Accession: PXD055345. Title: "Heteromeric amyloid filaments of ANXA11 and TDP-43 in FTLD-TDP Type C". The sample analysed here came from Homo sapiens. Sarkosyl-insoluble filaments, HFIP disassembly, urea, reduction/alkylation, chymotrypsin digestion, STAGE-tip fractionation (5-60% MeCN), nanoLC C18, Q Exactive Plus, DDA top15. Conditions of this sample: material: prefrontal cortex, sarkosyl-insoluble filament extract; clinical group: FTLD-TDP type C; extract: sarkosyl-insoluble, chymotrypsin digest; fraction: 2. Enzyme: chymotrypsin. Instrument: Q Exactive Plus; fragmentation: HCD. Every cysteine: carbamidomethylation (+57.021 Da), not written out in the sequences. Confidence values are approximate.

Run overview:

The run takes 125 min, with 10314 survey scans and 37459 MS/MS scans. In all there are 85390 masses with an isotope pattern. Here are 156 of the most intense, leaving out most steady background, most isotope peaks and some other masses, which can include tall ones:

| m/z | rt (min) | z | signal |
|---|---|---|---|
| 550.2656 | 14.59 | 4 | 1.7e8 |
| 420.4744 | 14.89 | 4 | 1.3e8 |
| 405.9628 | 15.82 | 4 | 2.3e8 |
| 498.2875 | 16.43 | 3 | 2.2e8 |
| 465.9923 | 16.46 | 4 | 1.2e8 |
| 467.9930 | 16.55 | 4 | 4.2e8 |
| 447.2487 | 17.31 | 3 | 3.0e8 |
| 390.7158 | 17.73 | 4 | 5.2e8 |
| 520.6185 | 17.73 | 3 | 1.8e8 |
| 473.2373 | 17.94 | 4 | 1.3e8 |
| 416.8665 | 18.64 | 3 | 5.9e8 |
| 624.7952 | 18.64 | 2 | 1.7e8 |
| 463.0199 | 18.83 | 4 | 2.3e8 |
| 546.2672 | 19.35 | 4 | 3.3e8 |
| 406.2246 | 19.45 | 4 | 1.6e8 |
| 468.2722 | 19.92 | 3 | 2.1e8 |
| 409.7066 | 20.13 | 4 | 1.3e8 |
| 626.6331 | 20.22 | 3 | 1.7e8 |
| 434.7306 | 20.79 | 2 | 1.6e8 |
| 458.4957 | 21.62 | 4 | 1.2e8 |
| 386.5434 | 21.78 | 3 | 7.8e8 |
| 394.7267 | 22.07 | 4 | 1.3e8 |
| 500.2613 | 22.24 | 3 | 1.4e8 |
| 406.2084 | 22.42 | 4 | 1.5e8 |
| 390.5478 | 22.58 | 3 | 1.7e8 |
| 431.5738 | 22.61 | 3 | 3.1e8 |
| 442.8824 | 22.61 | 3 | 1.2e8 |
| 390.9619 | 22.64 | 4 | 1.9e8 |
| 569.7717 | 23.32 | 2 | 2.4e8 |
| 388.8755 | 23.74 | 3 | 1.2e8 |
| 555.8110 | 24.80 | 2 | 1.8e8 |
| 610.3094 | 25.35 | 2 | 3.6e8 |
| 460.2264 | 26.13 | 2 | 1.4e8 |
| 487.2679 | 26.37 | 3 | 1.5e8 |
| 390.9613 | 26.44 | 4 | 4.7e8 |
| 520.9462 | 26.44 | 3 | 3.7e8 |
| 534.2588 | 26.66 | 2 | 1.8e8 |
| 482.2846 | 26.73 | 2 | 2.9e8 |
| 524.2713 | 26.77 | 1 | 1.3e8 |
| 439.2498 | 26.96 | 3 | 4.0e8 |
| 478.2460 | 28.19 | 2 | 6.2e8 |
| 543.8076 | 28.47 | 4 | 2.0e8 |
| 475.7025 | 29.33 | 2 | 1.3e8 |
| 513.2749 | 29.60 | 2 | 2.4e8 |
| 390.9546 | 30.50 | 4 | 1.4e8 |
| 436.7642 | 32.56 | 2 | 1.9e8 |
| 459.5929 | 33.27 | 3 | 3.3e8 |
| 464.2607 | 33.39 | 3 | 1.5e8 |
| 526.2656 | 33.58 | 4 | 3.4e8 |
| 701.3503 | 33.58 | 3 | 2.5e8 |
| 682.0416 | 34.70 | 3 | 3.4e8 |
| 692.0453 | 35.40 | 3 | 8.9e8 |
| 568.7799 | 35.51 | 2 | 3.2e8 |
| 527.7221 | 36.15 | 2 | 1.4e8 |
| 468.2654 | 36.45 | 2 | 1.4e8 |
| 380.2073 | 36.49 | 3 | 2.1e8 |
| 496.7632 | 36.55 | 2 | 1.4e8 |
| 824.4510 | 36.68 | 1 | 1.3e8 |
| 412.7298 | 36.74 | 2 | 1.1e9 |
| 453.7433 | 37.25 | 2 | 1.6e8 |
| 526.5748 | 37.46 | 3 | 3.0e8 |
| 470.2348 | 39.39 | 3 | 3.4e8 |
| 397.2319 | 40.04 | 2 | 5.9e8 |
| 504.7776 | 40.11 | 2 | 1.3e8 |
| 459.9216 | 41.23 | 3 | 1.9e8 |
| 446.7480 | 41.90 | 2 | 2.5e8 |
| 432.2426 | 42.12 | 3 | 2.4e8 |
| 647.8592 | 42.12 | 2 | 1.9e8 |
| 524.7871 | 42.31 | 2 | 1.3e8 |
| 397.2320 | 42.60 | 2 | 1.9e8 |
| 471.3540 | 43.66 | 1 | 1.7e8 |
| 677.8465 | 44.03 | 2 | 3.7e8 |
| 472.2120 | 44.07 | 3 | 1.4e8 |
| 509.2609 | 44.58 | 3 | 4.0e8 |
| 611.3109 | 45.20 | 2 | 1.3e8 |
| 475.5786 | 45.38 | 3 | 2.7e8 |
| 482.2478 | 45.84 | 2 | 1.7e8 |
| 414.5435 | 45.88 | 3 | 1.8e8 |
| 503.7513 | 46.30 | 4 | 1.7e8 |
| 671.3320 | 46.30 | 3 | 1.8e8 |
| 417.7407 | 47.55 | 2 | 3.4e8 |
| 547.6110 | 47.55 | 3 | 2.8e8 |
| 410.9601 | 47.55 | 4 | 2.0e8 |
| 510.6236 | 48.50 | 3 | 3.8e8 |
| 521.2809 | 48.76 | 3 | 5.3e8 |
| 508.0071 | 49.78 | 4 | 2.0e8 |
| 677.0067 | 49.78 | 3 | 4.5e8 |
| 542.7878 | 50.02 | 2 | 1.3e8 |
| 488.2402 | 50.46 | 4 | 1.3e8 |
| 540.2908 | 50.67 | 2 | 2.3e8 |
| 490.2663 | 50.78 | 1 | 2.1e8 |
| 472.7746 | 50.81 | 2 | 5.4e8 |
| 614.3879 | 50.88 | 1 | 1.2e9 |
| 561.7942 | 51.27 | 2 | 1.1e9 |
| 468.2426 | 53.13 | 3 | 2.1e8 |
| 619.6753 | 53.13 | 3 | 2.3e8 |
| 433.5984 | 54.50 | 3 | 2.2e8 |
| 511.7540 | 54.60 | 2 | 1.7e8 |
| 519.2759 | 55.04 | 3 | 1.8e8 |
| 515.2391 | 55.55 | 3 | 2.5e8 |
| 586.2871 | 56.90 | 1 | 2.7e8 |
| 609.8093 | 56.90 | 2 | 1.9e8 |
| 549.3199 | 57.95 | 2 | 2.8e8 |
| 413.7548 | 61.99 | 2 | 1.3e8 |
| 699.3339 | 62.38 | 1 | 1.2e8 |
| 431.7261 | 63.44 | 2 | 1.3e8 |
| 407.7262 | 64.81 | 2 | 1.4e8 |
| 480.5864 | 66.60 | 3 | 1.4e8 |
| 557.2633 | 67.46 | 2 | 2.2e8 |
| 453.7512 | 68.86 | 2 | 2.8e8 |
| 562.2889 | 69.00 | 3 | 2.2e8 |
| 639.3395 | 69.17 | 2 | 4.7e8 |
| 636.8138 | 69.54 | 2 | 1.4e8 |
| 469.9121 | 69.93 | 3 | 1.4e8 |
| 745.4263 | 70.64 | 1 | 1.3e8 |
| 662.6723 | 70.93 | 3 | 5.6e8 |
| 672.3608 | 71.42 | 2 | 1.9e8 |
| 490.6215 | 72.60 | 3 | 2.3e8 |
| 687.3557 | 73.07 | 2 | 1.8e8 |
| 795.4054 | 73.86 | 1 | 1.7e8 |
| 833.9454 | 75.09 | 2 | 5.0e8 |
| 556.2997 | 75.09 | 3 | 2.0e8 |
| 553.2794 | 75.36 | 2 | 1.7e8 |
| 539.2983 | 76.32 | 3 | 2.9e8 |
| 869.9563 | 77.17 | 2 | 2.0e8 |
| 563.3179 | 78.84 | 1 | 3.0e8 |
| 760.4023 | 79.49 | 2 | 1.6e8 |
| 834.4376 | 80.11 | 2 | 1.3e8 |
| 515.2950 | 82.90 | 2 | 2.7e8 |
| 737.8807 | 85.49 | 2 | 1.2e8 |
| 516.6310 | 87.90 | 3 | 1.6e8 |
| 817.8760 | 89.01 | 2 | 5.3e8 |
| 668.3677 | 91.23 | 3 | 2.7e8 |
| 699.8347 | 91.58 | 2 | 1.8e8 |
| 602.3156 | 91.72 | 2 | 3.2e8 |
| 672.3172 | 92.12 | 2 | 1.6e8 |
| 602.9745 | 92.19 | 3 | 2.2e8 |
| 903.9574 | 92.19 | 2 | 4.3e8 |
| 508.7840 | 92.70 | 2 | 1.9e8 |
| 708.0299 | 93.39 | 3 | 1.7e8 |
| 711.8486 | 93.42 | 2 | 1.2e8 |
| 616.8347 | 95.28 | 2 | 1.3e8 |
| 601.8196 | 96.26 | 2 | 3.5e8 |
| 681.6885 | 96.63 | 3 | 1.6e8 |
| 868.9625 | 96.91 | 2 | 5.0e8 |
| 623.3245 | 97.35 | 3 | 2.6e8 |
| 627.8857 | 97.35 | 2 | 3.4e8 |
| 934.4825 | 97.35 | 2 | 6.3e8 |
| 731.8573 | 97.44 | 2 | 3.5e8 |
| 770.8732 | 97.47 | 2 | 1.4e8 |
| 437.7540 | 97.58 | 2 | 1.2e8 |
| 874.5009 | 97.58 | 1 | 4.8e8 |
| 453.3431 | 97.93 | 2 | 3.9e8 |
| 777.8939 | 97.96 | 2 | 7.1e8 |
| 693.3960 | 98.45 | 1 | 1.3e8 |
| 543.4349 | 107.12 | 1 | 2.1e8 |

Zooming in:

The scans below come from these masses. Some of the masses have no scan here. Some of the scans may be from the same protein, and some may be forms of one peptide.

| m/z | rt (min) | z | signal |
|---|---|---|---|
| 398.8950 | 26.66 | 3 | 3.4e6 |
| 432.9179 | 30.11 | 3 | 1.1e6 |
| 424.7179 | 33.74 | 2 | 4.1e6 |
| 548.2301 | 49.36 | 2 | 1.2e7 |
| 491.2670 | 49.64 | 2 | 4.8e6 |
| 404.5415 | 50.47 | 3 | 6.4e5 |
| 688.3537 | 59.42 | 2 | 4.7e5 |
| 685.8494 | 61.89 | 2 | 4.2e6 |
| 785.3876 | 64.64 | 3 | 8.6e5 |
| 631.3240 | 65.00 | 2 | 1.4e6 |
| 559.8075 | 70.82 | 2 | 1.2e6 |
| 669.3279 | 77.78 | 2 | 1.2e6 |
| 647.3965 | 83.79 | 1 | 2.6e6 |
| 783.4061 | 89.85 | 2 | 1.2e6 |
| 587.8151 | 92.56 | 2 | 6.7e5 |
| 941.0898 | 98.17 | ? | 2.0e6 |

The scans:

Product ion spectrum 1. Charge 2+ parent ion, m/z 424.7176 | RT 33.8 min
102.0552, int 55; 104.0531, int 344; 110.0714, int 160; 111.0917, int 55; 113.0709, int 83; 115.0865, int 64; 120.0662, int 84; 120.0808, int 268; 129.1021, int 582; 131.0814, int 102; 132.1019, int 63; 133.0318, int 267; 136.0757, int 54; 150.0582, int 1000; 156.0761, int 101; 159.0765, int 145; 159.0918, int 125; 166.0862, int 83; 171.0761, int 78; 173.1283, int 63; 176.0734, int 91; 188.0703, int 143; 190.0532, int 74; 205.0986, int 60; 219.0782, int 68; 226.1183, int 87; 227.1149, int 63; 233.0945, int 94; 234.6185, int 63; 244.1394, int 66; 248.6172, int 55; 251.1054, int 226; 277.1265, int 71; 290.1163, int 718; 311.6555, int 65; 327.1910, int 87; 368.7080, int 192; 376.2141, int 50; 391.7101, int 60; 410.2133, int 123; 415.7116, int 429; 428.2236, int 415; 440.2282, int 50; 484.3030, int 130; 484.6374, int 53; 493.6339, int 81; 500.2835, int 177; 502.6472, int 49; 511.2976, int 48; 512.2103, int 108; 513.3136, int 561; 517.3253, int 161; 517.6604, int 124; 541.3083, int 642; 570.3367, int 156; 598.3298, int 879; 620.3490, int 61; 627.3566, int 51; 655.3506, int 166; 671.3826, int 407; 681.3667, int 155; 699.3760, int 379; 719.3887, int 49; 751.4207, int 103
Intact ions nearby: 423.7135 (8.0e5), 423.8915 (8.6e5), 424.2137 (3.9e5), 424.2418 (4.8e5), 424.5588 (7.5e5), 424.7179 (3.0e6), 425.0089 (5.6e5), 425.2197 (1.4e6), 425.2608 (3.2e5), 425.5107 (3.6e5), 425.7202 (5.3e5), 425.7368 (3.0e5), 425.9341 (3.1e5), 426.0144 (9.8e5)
Candidates:
#1 RSPSLGTM: 0.99
Protein: Fructosamine-3-kinase (FN3K, Q9H479)
Peak annotations: 150.0582: y1; 598.3298: b6; 290.1163: y3-H2O; 541.3083: b5; 513.3136: a5; 415.7116: precursor-H2O 2+; 428.2236: b4; 671.3826: a7; 699.3760: b7; 104.0531: imm(M); 251.1054: y2; 570.3367: a6; 681.3667: b7-H2O; 159.0765: int. GT; 410.2133: b4-H2O; 131.0814: int. GT-CO; 233.0945: y2-H2O; 244.1394: b2; 227.1149: b2-NH3

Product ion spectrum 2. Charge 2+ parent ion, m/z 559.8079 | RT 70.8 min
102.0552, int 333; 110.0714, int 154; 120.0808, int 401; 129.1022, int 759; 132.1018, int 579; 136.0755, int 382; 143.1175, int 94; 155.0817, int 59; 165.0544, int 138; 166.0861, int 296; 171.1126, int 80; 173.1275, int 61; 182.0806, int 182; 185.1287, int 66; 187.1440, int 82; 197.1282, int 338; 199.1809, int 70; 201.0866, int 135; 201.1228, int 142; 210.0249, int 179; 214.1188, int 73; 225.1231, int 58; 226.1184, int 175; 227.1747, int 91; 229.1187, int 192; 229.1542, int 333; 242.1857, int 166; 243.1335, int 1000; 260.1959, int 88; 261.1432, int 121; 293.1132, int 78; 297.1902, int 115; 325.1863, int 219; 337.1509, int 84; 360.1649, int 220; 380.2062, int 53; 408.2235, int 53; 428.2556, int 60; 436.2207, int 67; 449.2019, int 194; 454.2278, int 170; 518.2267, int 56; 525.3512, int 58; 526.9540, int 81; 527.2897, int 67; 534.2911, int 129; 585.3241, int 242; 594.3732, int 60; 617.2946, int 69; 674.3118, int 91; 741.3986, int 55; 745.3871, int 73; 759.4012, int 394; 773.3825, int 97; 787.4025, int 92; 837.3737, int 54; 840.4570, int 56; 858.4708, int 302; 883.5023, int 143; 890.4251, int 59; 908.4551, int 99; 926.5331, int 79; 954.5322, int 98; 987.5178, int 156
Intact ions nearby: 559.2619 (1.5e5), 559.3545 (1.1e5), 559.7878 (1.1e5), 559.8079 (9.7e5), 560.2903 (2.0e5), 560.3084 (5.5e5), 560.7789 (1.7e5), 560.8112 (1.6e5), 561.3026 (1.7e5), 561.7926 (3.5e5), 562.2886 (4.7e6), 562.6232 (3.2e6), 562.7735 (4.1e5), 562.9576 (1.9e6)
Candidates:
#1 LKYEPGAVEL: 0.99
Protein: Trimeric intracellular cation channel type A (TMEM38A, Q9H6F2)
Peak annotations: 243.1335: y2-H2O; 132.1018: y1; 759.4012: b7; 136.0755: imm(Y); 102.0552: imm(E); 858.4708: b8; 585.3241: y6; 325.1863: int. PGAV; 226.1184: int. PGA; 454.2278: int. PGAVE; 242.1857: b2; 987.5178: b9; 534.2911: b4; 261.1432: y2; 840.4570: b8-H2O; 741.3986: b7-H2O; 380.2062: b7 2+

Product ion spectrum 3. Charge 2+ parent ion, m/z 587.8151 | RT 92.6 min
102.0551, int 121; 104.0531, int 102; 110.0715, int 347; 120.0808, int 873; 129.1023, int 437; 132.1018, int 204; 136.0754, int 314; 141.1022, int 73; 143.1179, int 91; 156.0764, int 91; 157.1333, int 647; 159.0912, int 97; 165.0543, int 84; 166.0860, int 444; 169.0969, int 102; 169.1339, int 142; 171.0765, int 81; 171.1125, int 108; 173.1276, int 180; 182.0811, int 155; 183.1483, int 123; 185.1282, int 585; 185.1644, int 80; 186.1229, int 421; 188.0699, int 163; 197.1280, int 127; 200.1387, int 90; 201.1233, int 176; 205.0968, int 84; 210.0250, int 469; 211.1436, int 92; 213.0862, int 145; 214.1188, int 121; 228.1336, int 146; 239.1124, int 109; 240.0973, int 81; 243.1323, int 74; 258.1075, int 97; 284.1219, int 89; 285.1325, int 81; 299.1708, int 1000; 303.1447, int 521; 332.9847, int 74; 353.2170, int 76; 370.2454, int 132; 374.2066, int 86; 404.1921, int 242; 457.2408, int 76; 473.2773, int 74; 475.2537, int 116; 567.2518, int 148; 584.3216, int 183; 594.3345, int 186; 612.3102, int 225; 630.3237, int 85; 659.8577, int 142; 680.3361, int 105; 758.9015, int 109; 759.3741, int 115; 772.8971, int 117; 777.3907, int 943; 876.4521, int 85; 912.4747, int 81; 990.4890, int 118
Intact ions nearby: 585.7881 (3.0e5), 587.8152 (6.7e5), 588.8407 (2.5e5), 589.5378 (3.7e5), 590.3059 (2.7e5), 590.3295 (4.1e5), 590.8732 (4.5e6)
Candidates:
#1 ALNVPLYTHF: 0.99
Protein: DIS3-like exonuclease 2 (DIS3L2, Q8IYB7)
Peak annotations: 299.1708: b3; 777.3907: y6; 120.0808: imm(F); 157.1333: a2; 185.1282: b2; 303.1447: y2; 166.0860: y1; 186.1229: int. NV-CO; 110.0715: imm(H); 136.0754: imm(Y); 404.1921: y3; 612.3102: int. PLYTH; 567.2518: y4; 228.1336: int. LN; 169.1339: int. VP-CO; 197.1280: int. VP; 183.1483: int. PL-CO; 214.1188: int. NV; 475.2537: int. PLYT; 759.3741: y6-H2O; 239.1124: int. TH; 680.3361: y5; 211.1436: int. PL; 200.1387: int. LN-CO; 374.2066: int. PLY; 876.4521: y7; 285.1325: y2-H2O; 473.2773: int. VPLY

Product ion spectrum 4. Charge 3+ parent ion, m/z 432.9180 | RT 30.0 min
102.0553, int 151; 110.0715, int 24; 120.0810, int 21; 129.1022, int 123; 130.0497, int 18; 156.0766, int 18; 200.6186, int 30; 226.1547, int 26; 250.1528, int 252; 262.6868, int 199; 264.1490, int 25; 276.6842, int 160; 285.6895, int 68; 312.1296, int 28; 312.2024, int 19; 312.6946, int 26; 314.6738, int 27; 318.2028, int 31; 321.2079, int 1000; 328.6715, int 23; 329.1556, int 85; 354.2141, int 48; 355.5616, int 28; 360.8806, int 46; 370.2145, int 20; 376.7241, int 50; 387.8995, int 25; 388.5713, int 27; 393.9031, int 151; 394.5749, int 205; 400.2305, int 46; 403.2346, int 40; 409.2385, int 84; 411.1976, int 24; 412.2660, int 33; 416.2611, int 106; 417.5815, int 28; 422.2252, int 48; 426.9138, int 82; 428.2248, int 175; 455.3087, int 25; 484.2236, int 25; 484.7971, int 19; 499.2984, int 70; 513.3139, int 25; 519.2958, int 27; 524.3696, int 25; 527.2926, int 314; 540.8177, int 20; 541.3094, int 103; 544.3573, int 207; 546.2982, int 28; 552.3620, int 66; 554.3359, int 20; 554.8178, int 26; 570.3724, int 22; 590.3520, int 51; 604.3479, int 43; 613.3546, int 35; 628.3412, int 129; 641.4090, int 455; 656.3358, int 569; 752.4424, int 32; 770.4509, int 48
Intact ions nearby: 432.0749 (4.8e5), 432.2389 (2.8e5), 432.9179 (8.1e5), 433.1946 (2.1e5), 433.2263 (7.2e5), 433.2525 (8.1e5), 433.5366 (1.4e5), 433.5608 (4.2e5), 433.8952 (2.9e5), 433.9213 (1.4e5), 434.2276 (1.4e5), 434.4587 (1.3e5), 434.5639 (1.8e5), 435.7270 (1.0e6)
Candidates:
#1 AERLGEAKPRGL: 0.90
Protein: E3 ubiquitin-protein ligase RNF38 (RNF38, Q9H0F5)
Peak annotations: 321.2079: y6 2+; 656.3358: b6; 641.4090: y6; 527.2926: b5; 102.0553: imm(E); 628.3412: a6; 409.2385: y11 3+; 426.9138: precursor-H2O 3+; 499.2984: a5; 285.6895: y5 2+; 376.7241: y7-H2O 2+; 770.4509: y7; 604.3479: y11-H2O 2+; 613.3546: y11 2+; 752.4424: y7-H2O; 546.2982: b10-NH3 2+; 312.6946: y6-NH3 2+; 226.1547: int. KP; 554.8178: b10 2+; 264.1490: b5 2+; 328.6715: b6 2+; 570.3724: y5
Apparently also in the isolation window: DGRVVEPKRAVA [z=3] - 329.1556: b3; 416.2611: y4; 428.2248: b4; 544.3573: y5

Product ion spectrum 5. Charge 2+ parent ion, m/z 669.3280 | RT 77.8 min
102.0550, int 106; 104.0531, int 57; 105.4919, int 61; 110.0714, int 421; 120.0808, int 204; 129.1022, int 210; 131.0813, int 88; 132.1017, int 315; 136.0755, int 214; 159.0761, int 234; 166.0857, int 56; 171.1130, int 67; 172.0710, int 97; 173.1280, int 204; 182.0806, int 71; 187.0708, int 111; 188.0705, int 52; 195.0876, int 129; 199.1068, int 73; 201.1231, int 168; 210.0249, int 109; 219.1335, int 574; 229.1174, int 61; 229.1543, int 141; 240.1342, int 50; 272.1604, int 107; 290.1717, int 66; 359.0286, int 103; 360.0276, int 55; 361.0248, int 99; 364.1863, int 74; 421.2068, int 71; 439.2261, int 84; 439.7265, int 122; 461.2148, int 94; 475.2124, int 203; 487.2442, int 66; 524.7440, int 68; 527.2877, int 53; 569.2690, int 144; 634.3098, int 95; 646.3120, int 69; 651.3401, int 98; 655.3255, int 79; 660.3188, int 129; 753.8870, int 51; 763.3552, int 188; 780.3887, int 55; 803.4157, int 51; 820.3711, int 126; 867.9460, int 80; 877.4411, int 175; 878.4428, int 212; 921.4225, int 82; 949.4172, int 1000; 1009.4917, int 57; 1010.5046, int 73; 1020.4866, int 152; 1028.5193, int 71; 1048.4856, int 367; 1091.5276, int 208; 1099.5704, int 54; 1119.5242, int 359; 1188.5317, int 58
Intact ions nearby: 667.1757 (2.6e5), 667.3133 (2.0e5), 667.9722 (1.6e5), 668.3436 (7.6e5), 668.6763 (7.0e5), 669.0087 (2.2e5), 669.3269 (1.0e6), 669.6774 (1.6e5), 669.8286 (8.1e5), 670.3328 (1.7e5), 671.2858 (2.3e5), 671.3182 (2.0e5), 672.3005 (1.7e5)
Candidates:
#1 ARQMFEGEVASL: 0.99
Protein: Fructosamine-3-kinase (FN3K, Q9H479)
Peak annotations: 949.4172: b8; 219.1335: y2; 1048.4856: b9; 1119.5242: b10; 132.1017: y1; 159.0761: int. AS; 1091.5276: a10; 120.0808: imm(F); 475.2124: b8 2+; 763.3552: b6; 201.1231: y2-H2O; 1020.4866: a9; 660.3188: precursor-H2O 2+; 820.3711: b7; 187.0708: int. EG; 272.1604: y3-H2O; 102.0550: imm(E); 634.3098: b5; 131.0813: int. AS-CO; 921.4225: a8; 524.7440: b9 2+; 171.1130: int. VA; 290.1717: y3; 487.2442: b4; 229.1174: int. EV; 104.0531: imm(M)

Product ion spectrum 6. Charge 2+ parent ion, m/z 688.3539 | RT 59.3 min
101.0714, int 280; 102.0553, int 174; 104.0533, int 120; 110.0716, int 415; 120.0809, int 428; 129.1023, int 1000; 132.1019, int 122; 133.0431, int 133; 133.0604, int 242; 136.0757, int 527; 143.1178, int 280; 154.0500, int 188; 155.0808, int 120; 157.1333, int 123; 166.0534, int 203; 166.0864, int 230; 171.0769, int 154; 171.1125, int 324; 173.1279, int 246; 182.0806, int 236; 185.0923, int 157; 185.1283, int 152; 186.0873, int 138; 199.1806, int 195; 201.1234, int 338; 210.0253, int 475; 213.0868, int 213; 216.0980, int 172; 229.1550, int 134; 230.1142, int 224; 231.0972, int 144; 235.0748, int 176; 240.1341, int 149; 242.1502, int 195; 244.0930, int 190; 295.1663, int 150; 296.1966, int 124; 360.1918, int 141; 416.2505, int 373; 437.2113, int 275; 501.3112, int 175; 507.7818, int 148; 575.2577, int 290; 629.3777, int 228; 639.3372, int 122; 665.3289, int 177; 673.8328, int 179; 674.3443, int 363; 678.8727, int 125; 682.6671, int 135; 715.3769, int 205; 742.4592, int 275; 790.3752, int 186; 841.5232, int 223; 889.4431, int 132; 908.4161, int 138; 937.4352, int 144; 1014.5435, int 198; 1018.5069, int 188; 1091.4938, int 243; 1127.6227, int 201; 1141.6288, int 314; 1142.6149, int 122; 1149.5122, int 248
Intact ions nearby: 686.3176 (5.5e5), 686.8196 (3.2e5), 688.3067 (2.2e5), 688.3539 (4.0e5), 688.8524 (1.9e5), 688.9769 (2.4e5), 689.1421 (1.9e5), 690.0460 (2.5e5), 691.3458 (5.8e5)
Candidates:
#1 SM(+15.99)GNEVLQNRVL: 0.90
Protein: Vacuolar protein sorting-associated protein 16 homolog (VPS16, Q9H269)
Peak annotations: 1141.6288: y10; 101.0714: imm(Q); 742.4592: y6; 629.3777: y5; 841.5232: y7; 235.0748: b2; 501.3112: y4; 102.0553: imm(E); 171.0769: b2-CH4SO; 132.1019: y1; 104.0533: imm(M)

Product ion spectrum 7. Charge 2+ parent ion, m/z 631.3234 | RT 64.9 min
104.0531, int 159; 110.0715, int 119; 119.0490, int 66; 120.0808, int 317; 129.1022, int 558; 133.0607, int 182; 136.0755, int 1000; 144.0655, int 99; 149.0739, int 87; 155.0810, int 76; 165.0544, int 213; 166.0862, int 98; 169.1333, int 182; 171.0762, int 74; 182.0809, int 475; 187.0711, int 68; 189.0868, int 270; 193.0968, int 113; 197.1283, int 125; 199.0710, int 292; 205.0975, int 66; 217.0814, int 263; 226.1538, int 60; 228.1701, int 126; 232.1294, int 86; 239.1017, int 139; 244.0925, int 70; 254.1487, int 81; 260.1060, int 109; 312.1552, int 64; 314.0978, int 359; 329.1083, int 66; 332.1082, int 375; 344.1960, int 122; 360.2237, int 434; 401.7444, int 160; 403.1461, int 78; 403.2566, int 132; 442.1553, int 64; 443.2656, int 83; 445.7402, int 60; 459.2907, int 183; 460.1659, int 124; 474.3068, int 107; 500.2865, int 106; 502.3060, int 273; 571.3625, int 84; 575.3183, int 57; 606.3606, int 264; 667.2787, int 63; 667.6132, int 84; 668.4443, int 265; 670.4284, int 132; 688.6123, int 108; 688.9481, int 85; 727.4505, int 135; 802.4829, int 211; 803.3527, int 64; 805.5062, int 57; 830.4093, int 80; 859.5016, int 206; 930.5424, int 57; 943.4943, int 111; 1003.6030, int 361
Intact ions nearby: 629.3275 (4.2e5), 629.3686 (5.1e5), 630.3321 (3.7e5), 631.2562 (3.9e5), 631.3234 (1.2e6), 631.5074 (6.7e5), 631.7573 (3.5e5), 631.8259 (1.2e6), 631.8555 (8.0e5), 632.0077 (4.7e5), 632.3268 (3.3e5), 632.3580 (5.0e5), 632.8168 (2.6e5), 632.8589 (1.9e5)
Candidates:
#1 DTDAGPVFVKVN: 0.99
Protein: Fructosamine-3-kinase (FN3K, Q9H479)
Peak annotations: 360.2237: y3; 332.1082: b3; 314.0978: b3-H2O; 120.0808: imm(F); 199.0710: b2-H2O; 189.0868: a2; 606.3606: y5; 217.0814: b2; 802.4829: y7; 859.5016: y8; 459.2907: y4; 133.0607: y1; 401.7444: y7 2+; 670.4284: int. PVFVKV; 460.1659: b5; 344.1960: int. PVF; 474.3068: int. VFVK; 232.1294: y2; 571.3625: int. PVFVK; 443.2656: int. PVFV; 254.1487: int. GPV; 403.1461: b4; 244.0925: int. DAG; 442.1553: b5-H2O; 803.3527: b8; 930.5424: y9

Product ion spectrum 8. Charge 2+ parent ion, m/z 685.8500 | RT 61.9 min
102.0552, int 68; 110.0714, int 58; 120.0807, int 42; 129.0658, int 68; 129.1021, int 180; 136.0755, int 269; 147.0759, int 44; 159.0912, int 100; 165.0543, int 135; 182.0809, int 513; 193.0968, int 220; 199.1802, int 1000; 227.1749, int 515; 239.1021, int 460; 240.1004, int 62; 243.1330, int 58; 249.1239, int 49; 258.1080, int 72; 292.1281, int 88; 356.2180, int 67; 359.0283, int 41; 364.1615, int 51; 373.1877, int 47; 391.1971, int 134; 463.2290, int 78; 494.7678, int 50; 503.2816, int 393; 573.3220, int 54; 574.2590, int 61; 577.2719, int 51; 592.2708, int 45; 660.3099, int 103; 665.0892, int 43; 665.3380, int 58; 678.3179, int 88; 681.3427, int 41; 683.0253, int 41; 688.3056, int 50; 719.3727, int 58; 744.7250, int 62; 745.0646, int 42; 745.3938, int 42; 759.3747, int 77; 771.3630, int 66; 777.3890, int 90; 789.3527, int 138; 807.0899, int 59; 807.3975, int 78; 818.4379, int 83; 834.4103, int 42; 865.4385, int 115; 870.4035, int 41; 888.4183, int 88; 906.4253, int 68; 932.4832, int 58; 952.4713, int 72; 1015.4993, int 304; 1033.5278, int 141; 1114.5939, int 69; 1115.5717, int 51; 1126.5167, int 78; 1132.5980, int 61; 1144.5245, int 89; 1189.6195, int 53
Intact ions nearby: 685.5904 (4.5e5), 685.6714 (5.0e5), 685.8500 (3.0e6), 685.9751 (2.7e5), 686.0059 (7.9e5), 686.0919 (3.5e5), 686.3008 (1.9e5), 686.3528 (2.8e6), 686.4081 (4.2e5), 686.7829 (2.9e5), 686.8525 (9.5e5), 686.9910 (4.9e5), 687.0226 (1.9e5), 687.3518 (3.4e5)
Candidates:
#1 LIEPEHVNTVGY: 0.99
Protein: Deubiquitinating protein VCPIP1 (VCPIP1, Q96JH7)
Peak annotations: 199.1802: a2; 227.1749: b2; 182.0809: y1; 239.1021: y2; 136.0755: imm(Y); 1033.5278: b9; 1144.5245: y10; 678.3179: int. PEHVNT; 818.4379: b7; 463.2290: int. PEHV; 1126.5167: y10-H2O; 1114.5939: b10-H2O; 102.0552: imm(E); 356.2180: b3; 1132.5980: b10; 719.3727: b6; 243.1330: int. IE; 110.0714: imm(H); 932.4832: b8; 1189.6195: b11; 364.1615: int. PEH; 577.2719: int. PEHVN; 1115.5717: b10-NH3

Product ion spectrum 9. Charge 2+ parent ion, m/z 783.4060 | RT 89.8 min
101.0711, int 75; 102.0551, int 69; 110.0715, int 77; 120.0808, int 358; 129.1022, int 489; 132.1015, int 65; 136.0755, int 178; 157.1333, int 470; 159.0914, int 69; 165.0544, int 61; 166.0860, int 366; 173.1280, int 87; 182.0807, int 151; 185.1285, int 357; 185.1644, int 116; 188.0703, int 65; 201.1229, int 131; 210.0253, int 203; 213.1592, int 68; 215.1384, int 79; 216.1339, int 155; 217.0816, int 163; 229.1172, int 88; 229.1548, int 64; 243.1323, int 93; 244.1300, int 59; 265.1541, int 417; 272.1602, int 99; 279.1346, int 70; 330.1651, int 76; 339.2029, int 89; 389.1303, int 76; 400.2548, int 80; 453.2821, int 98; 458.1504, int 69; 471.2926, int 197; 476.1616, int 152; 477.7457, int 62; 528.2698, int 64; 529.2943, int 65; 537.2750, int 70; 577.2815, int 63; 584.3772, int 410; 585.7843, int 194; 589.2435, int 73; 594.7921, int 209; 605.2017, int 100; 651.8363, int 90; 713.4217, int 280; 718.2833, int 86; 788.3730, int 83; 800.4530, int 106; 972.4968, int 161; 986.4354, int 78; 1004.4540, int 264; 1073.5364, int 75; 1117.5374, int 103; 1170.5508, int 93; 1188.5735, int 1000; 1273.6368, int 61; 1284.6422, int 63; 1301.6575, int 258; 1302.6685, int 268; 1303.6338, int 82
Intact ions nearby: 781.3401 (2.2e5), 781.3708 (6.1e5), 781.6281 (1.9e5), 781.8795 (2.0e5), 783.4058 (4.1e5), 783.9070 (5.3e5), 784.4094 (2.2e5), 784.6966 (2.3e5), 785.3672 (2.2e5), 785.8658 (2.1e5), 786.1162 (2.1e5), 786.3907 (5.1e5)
Candidates:
#1 ALSKAIESGDTDLVF: 0.99
Protein: Vacuolar protein sorting-associated protein 16 homolog (VPS16, Q9H269)
Peak annotations: 1188.5735: b12; 157.1333: a2; 265.1541: y2; 584.3772: b6; 166.0860: y1; 120.0808: imm(F); 185.1285: b2; 713.4217: b7; 1302.6685: b13 13C; 1301.6575: b13; 594.7921: b12 2+; 471.2926: b5; 585.7843: b12-H2O 2+; 217.0816: int. ES; 972.4968: b10; 216.1339: int. SK; 201.1229: int. LS; 185.1644: int. LV-CO; 800.4530: b8; 272.1602: b3; 453.2821: b5-H2O; 243.1323: int. IE; 1170.5508: b12-H2O; 229.1172: int. DL; 173.1280: int. LS-CO; 400.2548: b4; 215.1384: int. IE-CO; 330.1651: int. IES; 389.1303: int. ESGD; 1073.5364: b11; 537.2750: b11 2+; 102.0551: imm(E); 213.1592: int. LV; 528.2698: b11-H2O 2+; 1284.6422: b13-NH3; 477.7457: b10-H2O 2+

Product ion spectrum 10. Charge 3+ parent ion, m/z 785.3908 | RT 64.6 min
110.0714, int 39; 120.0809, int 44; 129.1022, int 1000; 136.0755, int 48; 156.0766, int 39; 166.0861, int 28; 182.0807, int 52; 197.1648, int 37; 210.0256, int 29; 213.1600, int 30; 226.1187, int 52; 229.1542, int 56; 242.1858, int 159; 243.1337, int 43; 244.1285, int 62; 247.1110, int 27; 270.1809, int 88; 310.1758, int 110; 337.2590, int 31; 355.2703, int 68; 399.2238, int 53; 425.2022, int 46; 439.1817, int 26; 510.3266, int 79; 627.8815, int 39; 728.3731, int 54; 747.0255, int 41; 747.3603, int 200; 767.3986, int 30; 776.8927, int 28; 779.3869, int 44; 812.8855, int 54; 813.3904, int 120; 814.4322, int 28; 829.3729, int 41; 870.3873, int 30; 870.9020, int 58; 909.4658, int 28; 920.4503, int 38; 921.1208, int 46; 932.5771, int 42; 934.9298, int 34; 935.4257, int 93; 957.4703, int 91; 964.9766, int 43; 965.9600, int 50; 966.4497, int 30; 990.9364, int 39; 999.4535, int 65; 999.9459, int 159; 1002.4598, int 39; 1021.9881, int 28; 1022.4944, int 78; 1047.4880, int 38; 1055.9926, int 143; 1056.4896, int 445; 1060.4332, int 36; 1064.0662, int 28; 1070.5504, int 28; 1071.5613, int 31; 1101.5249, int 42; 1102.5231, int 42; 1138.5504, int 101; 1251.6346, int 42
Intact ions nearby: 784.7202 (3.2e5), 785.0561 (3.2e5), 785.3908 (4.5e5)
Candidates:
#1 IKLEEDGGCVIGGDRSLQDKY at M+2: 0.99
Protein: Deubiquitinating protein VCPIP1 (VCPIP1, Q96JH7)
Peak annotations: 1056.4896: y19 2+ 13C; 747.3603: y13-NH3 2+; 242.1858: b2; 1055.9926: y19 2+; 813.3904: y15 2+ 13C; 310.1758: y2; 1138.5504: y10; 935.4257: y17 2+ 13C; 270.1809: int. VIG; 1022.4944: b19 2+ 13C; 355.2703: b3; 999.4535: y18 2+; 728.3731: b6; 812.8855: y15 2+; 182.0807: y1; 136.0755: imm(Y); 425.2022: y3; 1251.6346: y11; 1102.5231: b10 13C; 1101.5249: b10; 747.0255: y20 3+; 990.9364: y18-NH3 2+; 1002.4598: b9; 1047.4880: y19-NH3 2+; 934.9298: y17 2+; 337.2590: b3-H2O; 767.3986: b7-H2O; 870.3873: y16 2+; 909.4658: y7; 1021.9881: b19 2+

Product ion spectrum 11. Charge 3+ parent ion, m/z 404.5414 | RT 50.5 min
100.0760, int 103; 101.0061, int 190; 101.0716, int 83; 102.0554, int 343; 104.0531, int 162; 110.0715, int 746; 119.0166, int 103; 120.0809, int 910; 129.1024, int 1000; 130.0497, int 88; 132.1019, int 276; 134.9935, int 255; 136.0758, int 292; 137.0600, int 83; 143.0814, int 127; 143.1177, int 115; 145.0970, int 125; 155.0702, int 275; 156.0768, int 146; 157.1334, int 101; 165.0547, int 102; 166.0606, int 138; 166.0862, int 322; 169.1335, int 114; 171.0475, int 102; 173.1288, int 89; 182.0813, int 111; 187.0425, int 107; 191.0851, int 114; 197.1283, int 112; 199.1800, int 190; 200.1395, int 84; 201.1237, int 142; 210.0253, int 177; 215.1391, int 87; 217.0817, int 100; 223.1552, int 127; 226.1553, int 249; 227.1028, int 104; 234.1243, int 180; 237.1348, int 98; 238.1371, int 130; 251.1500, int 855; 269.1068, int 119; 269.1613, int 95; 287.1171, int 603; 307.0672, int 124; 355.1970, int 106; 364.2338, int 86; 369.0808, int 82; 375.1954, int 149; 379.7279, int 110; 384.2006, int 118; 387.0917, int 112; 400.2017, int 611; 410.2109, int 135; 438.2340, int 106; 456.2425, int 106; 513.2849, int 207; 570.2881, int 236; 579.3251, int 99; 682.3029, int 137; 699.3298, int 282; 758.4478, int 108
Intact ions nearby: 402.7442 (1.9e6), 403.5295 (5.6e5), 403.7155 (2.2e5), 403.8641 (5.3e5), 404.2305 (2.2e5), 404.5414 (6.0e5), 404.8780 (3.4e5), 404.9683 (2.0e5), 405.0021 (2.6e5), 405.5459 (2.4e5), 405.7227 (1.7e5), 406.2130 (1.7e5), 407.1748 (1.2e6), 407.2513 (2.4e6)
Candidates:
#1 KPETNEILHM: 0.99
Protein: Trimeric intracellular cation channel type A (TMEM38A, Q9H6F2)
Peak annotations: 110.0715: imm(H); 400.2017: y3; 287.1171: y2; 102.0554: imm(E); 699.3298: b6; 226.1553: b2; 570.2881: b5; 513.2849: y4; 104.0531: imm(M); 682.3029: b6-NH3; 269.1068: y2-H2O; 355.1970: b3; 456.2425: b4; 438.2340: b4-H2O; 364.2338: int. ILH

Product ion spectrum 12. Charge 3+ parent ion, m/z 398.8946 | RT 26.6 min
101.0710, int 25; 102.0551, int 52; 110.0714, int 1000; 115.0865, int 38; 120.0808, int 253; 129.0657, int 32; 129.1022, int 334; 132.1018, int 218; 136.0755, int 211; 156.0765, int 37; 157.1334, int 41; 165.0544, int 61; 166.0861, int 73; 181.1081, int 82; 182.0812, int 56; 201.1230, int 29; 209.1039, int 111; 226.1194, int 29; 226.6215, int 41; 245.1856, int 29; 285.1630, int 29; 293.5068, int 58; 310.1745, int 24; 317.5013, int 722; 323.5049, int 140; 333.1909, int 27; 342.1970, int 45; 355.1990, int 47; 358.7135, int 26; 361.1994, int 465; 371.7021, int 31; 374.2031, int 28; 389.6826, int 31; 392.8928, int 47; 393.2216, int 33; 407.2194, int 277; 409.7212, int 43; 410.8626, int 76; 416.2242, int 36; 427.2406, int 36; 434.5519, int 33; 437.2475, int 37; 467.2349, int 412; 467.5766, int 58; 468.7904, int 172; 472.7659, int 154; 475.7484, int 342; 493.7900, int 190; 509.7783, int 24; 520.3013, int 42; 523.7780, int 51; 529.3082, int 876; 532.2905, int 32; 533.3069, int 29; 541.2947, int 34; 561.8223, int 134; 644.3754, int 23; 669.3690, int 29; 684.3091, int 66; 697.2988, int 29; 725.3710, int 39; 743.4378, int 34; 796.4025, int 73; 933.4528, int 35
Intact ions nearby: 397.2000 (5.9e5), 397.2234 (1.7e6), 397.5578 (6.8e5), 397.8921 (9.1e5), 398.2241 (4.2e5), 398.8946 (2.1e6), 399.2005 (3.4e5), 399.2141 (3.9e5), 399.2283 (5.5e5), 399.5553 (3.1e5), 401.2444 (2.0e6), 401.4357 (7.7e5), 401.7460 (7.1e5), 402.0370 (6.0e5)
Candidates:
#1 HASRVGRADIL: 0.95
Protein: Ankyrin repeat and SOCS box protein 1 (ASB1, Q9Y576)
Peak annotations: 110.0714: imm(H); 529.3082: y10 2+; 467.2349: b9-NH3 2+; 475.7484: b9 2+; 132.1018: y1; 493.7900: y9 2+; 209.1039: b2; 181.1081: a2; 523.7780: b10-NH3 2+; 392.8928: precursor-H2O 3+; 409.7212: b8-NH3 2+; 520.3013: y10-H2O 2+; 226.6215: b4 2+; 743.4378: y7; 393.2216: precursor-NH3 3+; 532.2905: b10 2+; 245.1856: y2; 374.2031: b7-NH3 2+; 644.3754: y6

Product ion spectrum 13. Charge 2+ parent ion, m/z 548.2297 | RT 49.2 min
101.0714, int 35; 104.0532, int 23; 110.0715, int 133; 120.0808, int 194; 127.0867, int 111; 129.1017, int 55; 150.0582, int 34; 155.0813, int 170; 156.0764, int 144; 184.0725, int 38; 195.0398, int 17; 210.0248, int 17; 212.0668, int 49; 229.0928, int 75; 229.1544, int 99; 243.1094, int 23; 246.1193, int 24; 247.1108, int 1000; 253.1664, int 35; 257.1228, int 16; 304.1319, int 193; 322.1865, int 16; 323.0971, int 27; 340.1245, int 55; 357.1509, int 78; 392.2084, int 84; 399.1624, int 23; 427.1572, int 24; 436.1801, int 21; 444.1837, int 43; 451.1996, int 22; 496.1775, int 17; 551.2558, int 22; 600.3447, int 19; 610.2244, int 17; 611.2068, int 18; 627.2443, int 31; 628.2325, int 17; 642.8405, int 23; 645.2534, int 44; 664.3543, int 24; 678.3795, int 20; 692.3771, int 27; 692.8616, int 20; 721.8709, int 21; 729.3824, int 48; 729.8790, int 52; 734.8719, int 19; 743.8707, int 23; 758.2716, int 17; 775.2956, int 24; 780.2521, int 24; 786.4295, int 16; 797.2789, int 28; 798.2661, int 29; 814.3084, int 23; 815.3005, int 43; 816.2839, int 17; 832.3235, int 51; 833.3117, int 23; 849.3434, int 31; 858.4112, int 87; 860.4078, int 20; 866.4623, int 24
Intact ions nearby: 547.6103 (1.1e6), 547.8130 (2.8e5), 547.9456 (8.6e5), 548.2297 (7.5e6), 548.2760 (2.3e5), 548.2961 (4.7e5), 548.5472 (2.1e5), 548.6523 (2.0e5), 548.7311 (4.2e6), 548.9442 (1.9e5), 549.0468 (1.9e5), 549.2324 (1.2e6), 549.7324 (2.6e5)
Candidates: unassigned

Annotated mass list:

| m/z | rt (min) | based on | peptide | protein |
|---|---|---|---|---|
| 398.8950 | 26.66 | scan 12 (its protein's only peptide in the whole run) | HASRVGRADIL | ASB1 (rests on one peptide) |
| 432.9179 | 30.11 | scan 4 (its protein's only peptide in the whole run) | AERLGEAKPRGL | RNF38 (rests on one peptide) |
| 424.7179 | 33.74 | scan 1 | RSPSLGTM | FN3K |
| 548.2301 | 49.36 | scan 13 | no label | - |
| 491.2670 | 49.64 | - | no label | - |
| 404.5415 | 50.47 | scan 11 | KPETNEILHM | TMEM38A |
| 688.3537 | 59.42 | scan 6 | SM(+15.99)GNEVLQNRVL | VPS16 |
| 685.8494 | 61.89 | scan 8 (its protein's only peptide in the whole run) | LIEPEHVNTVGY | VCPIP1 (rests on one peptide) |
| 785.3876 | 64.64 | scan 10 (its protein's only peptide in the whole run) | IKLEEDGGCVIGGDRSLQDKY at M+2 | VCPIP1 (rests on one peptide) |
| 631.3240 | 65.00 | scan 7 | DTDAGPVFVKVN | FN3K |
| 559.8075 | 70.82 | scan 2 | LKYEPGAVEL | TMEM38A |
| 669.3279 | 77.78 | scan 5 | ARQMFEGEVASL | FN3K |
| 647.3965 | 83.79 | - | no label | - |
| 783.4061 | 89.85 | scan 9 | ALSKAIESGDTDLVF | VPS16 |
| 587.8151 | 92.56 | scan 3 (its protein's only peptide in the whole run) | ALNVPLYTHF | DIS3L2 (rests on one peptide) |
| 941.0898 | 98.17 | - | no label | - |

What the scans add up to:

- Scans 1, 5 and 7: 3 peptides of Fructosamine-3-kinase (FN3K, Q9H479). These scans cover residues 32-43, 48-59 and 297-304 of its 309 residues.
- Scans 2 and 11: 2 peptides of Trimeric intracellular cation channel type A (TMEM38A, Q9H6F2). These scans cover residues 37-46 and 174-183 of its 299 residues.
- Scans 6 and 9: 2 peptides of Vacuolar protein sorting-associated protein 16 homolog (VPS16, Q9H269). These scans cover residues 120-131 and 561-575 of its 839 residues.
- Scans 8 and 10: 2 peptides of Deubiquitinating protein VCPIP1 (VCPIP1, Q96JH7). These scans cover residues 169-180 and 389-409 of its 1222 residues.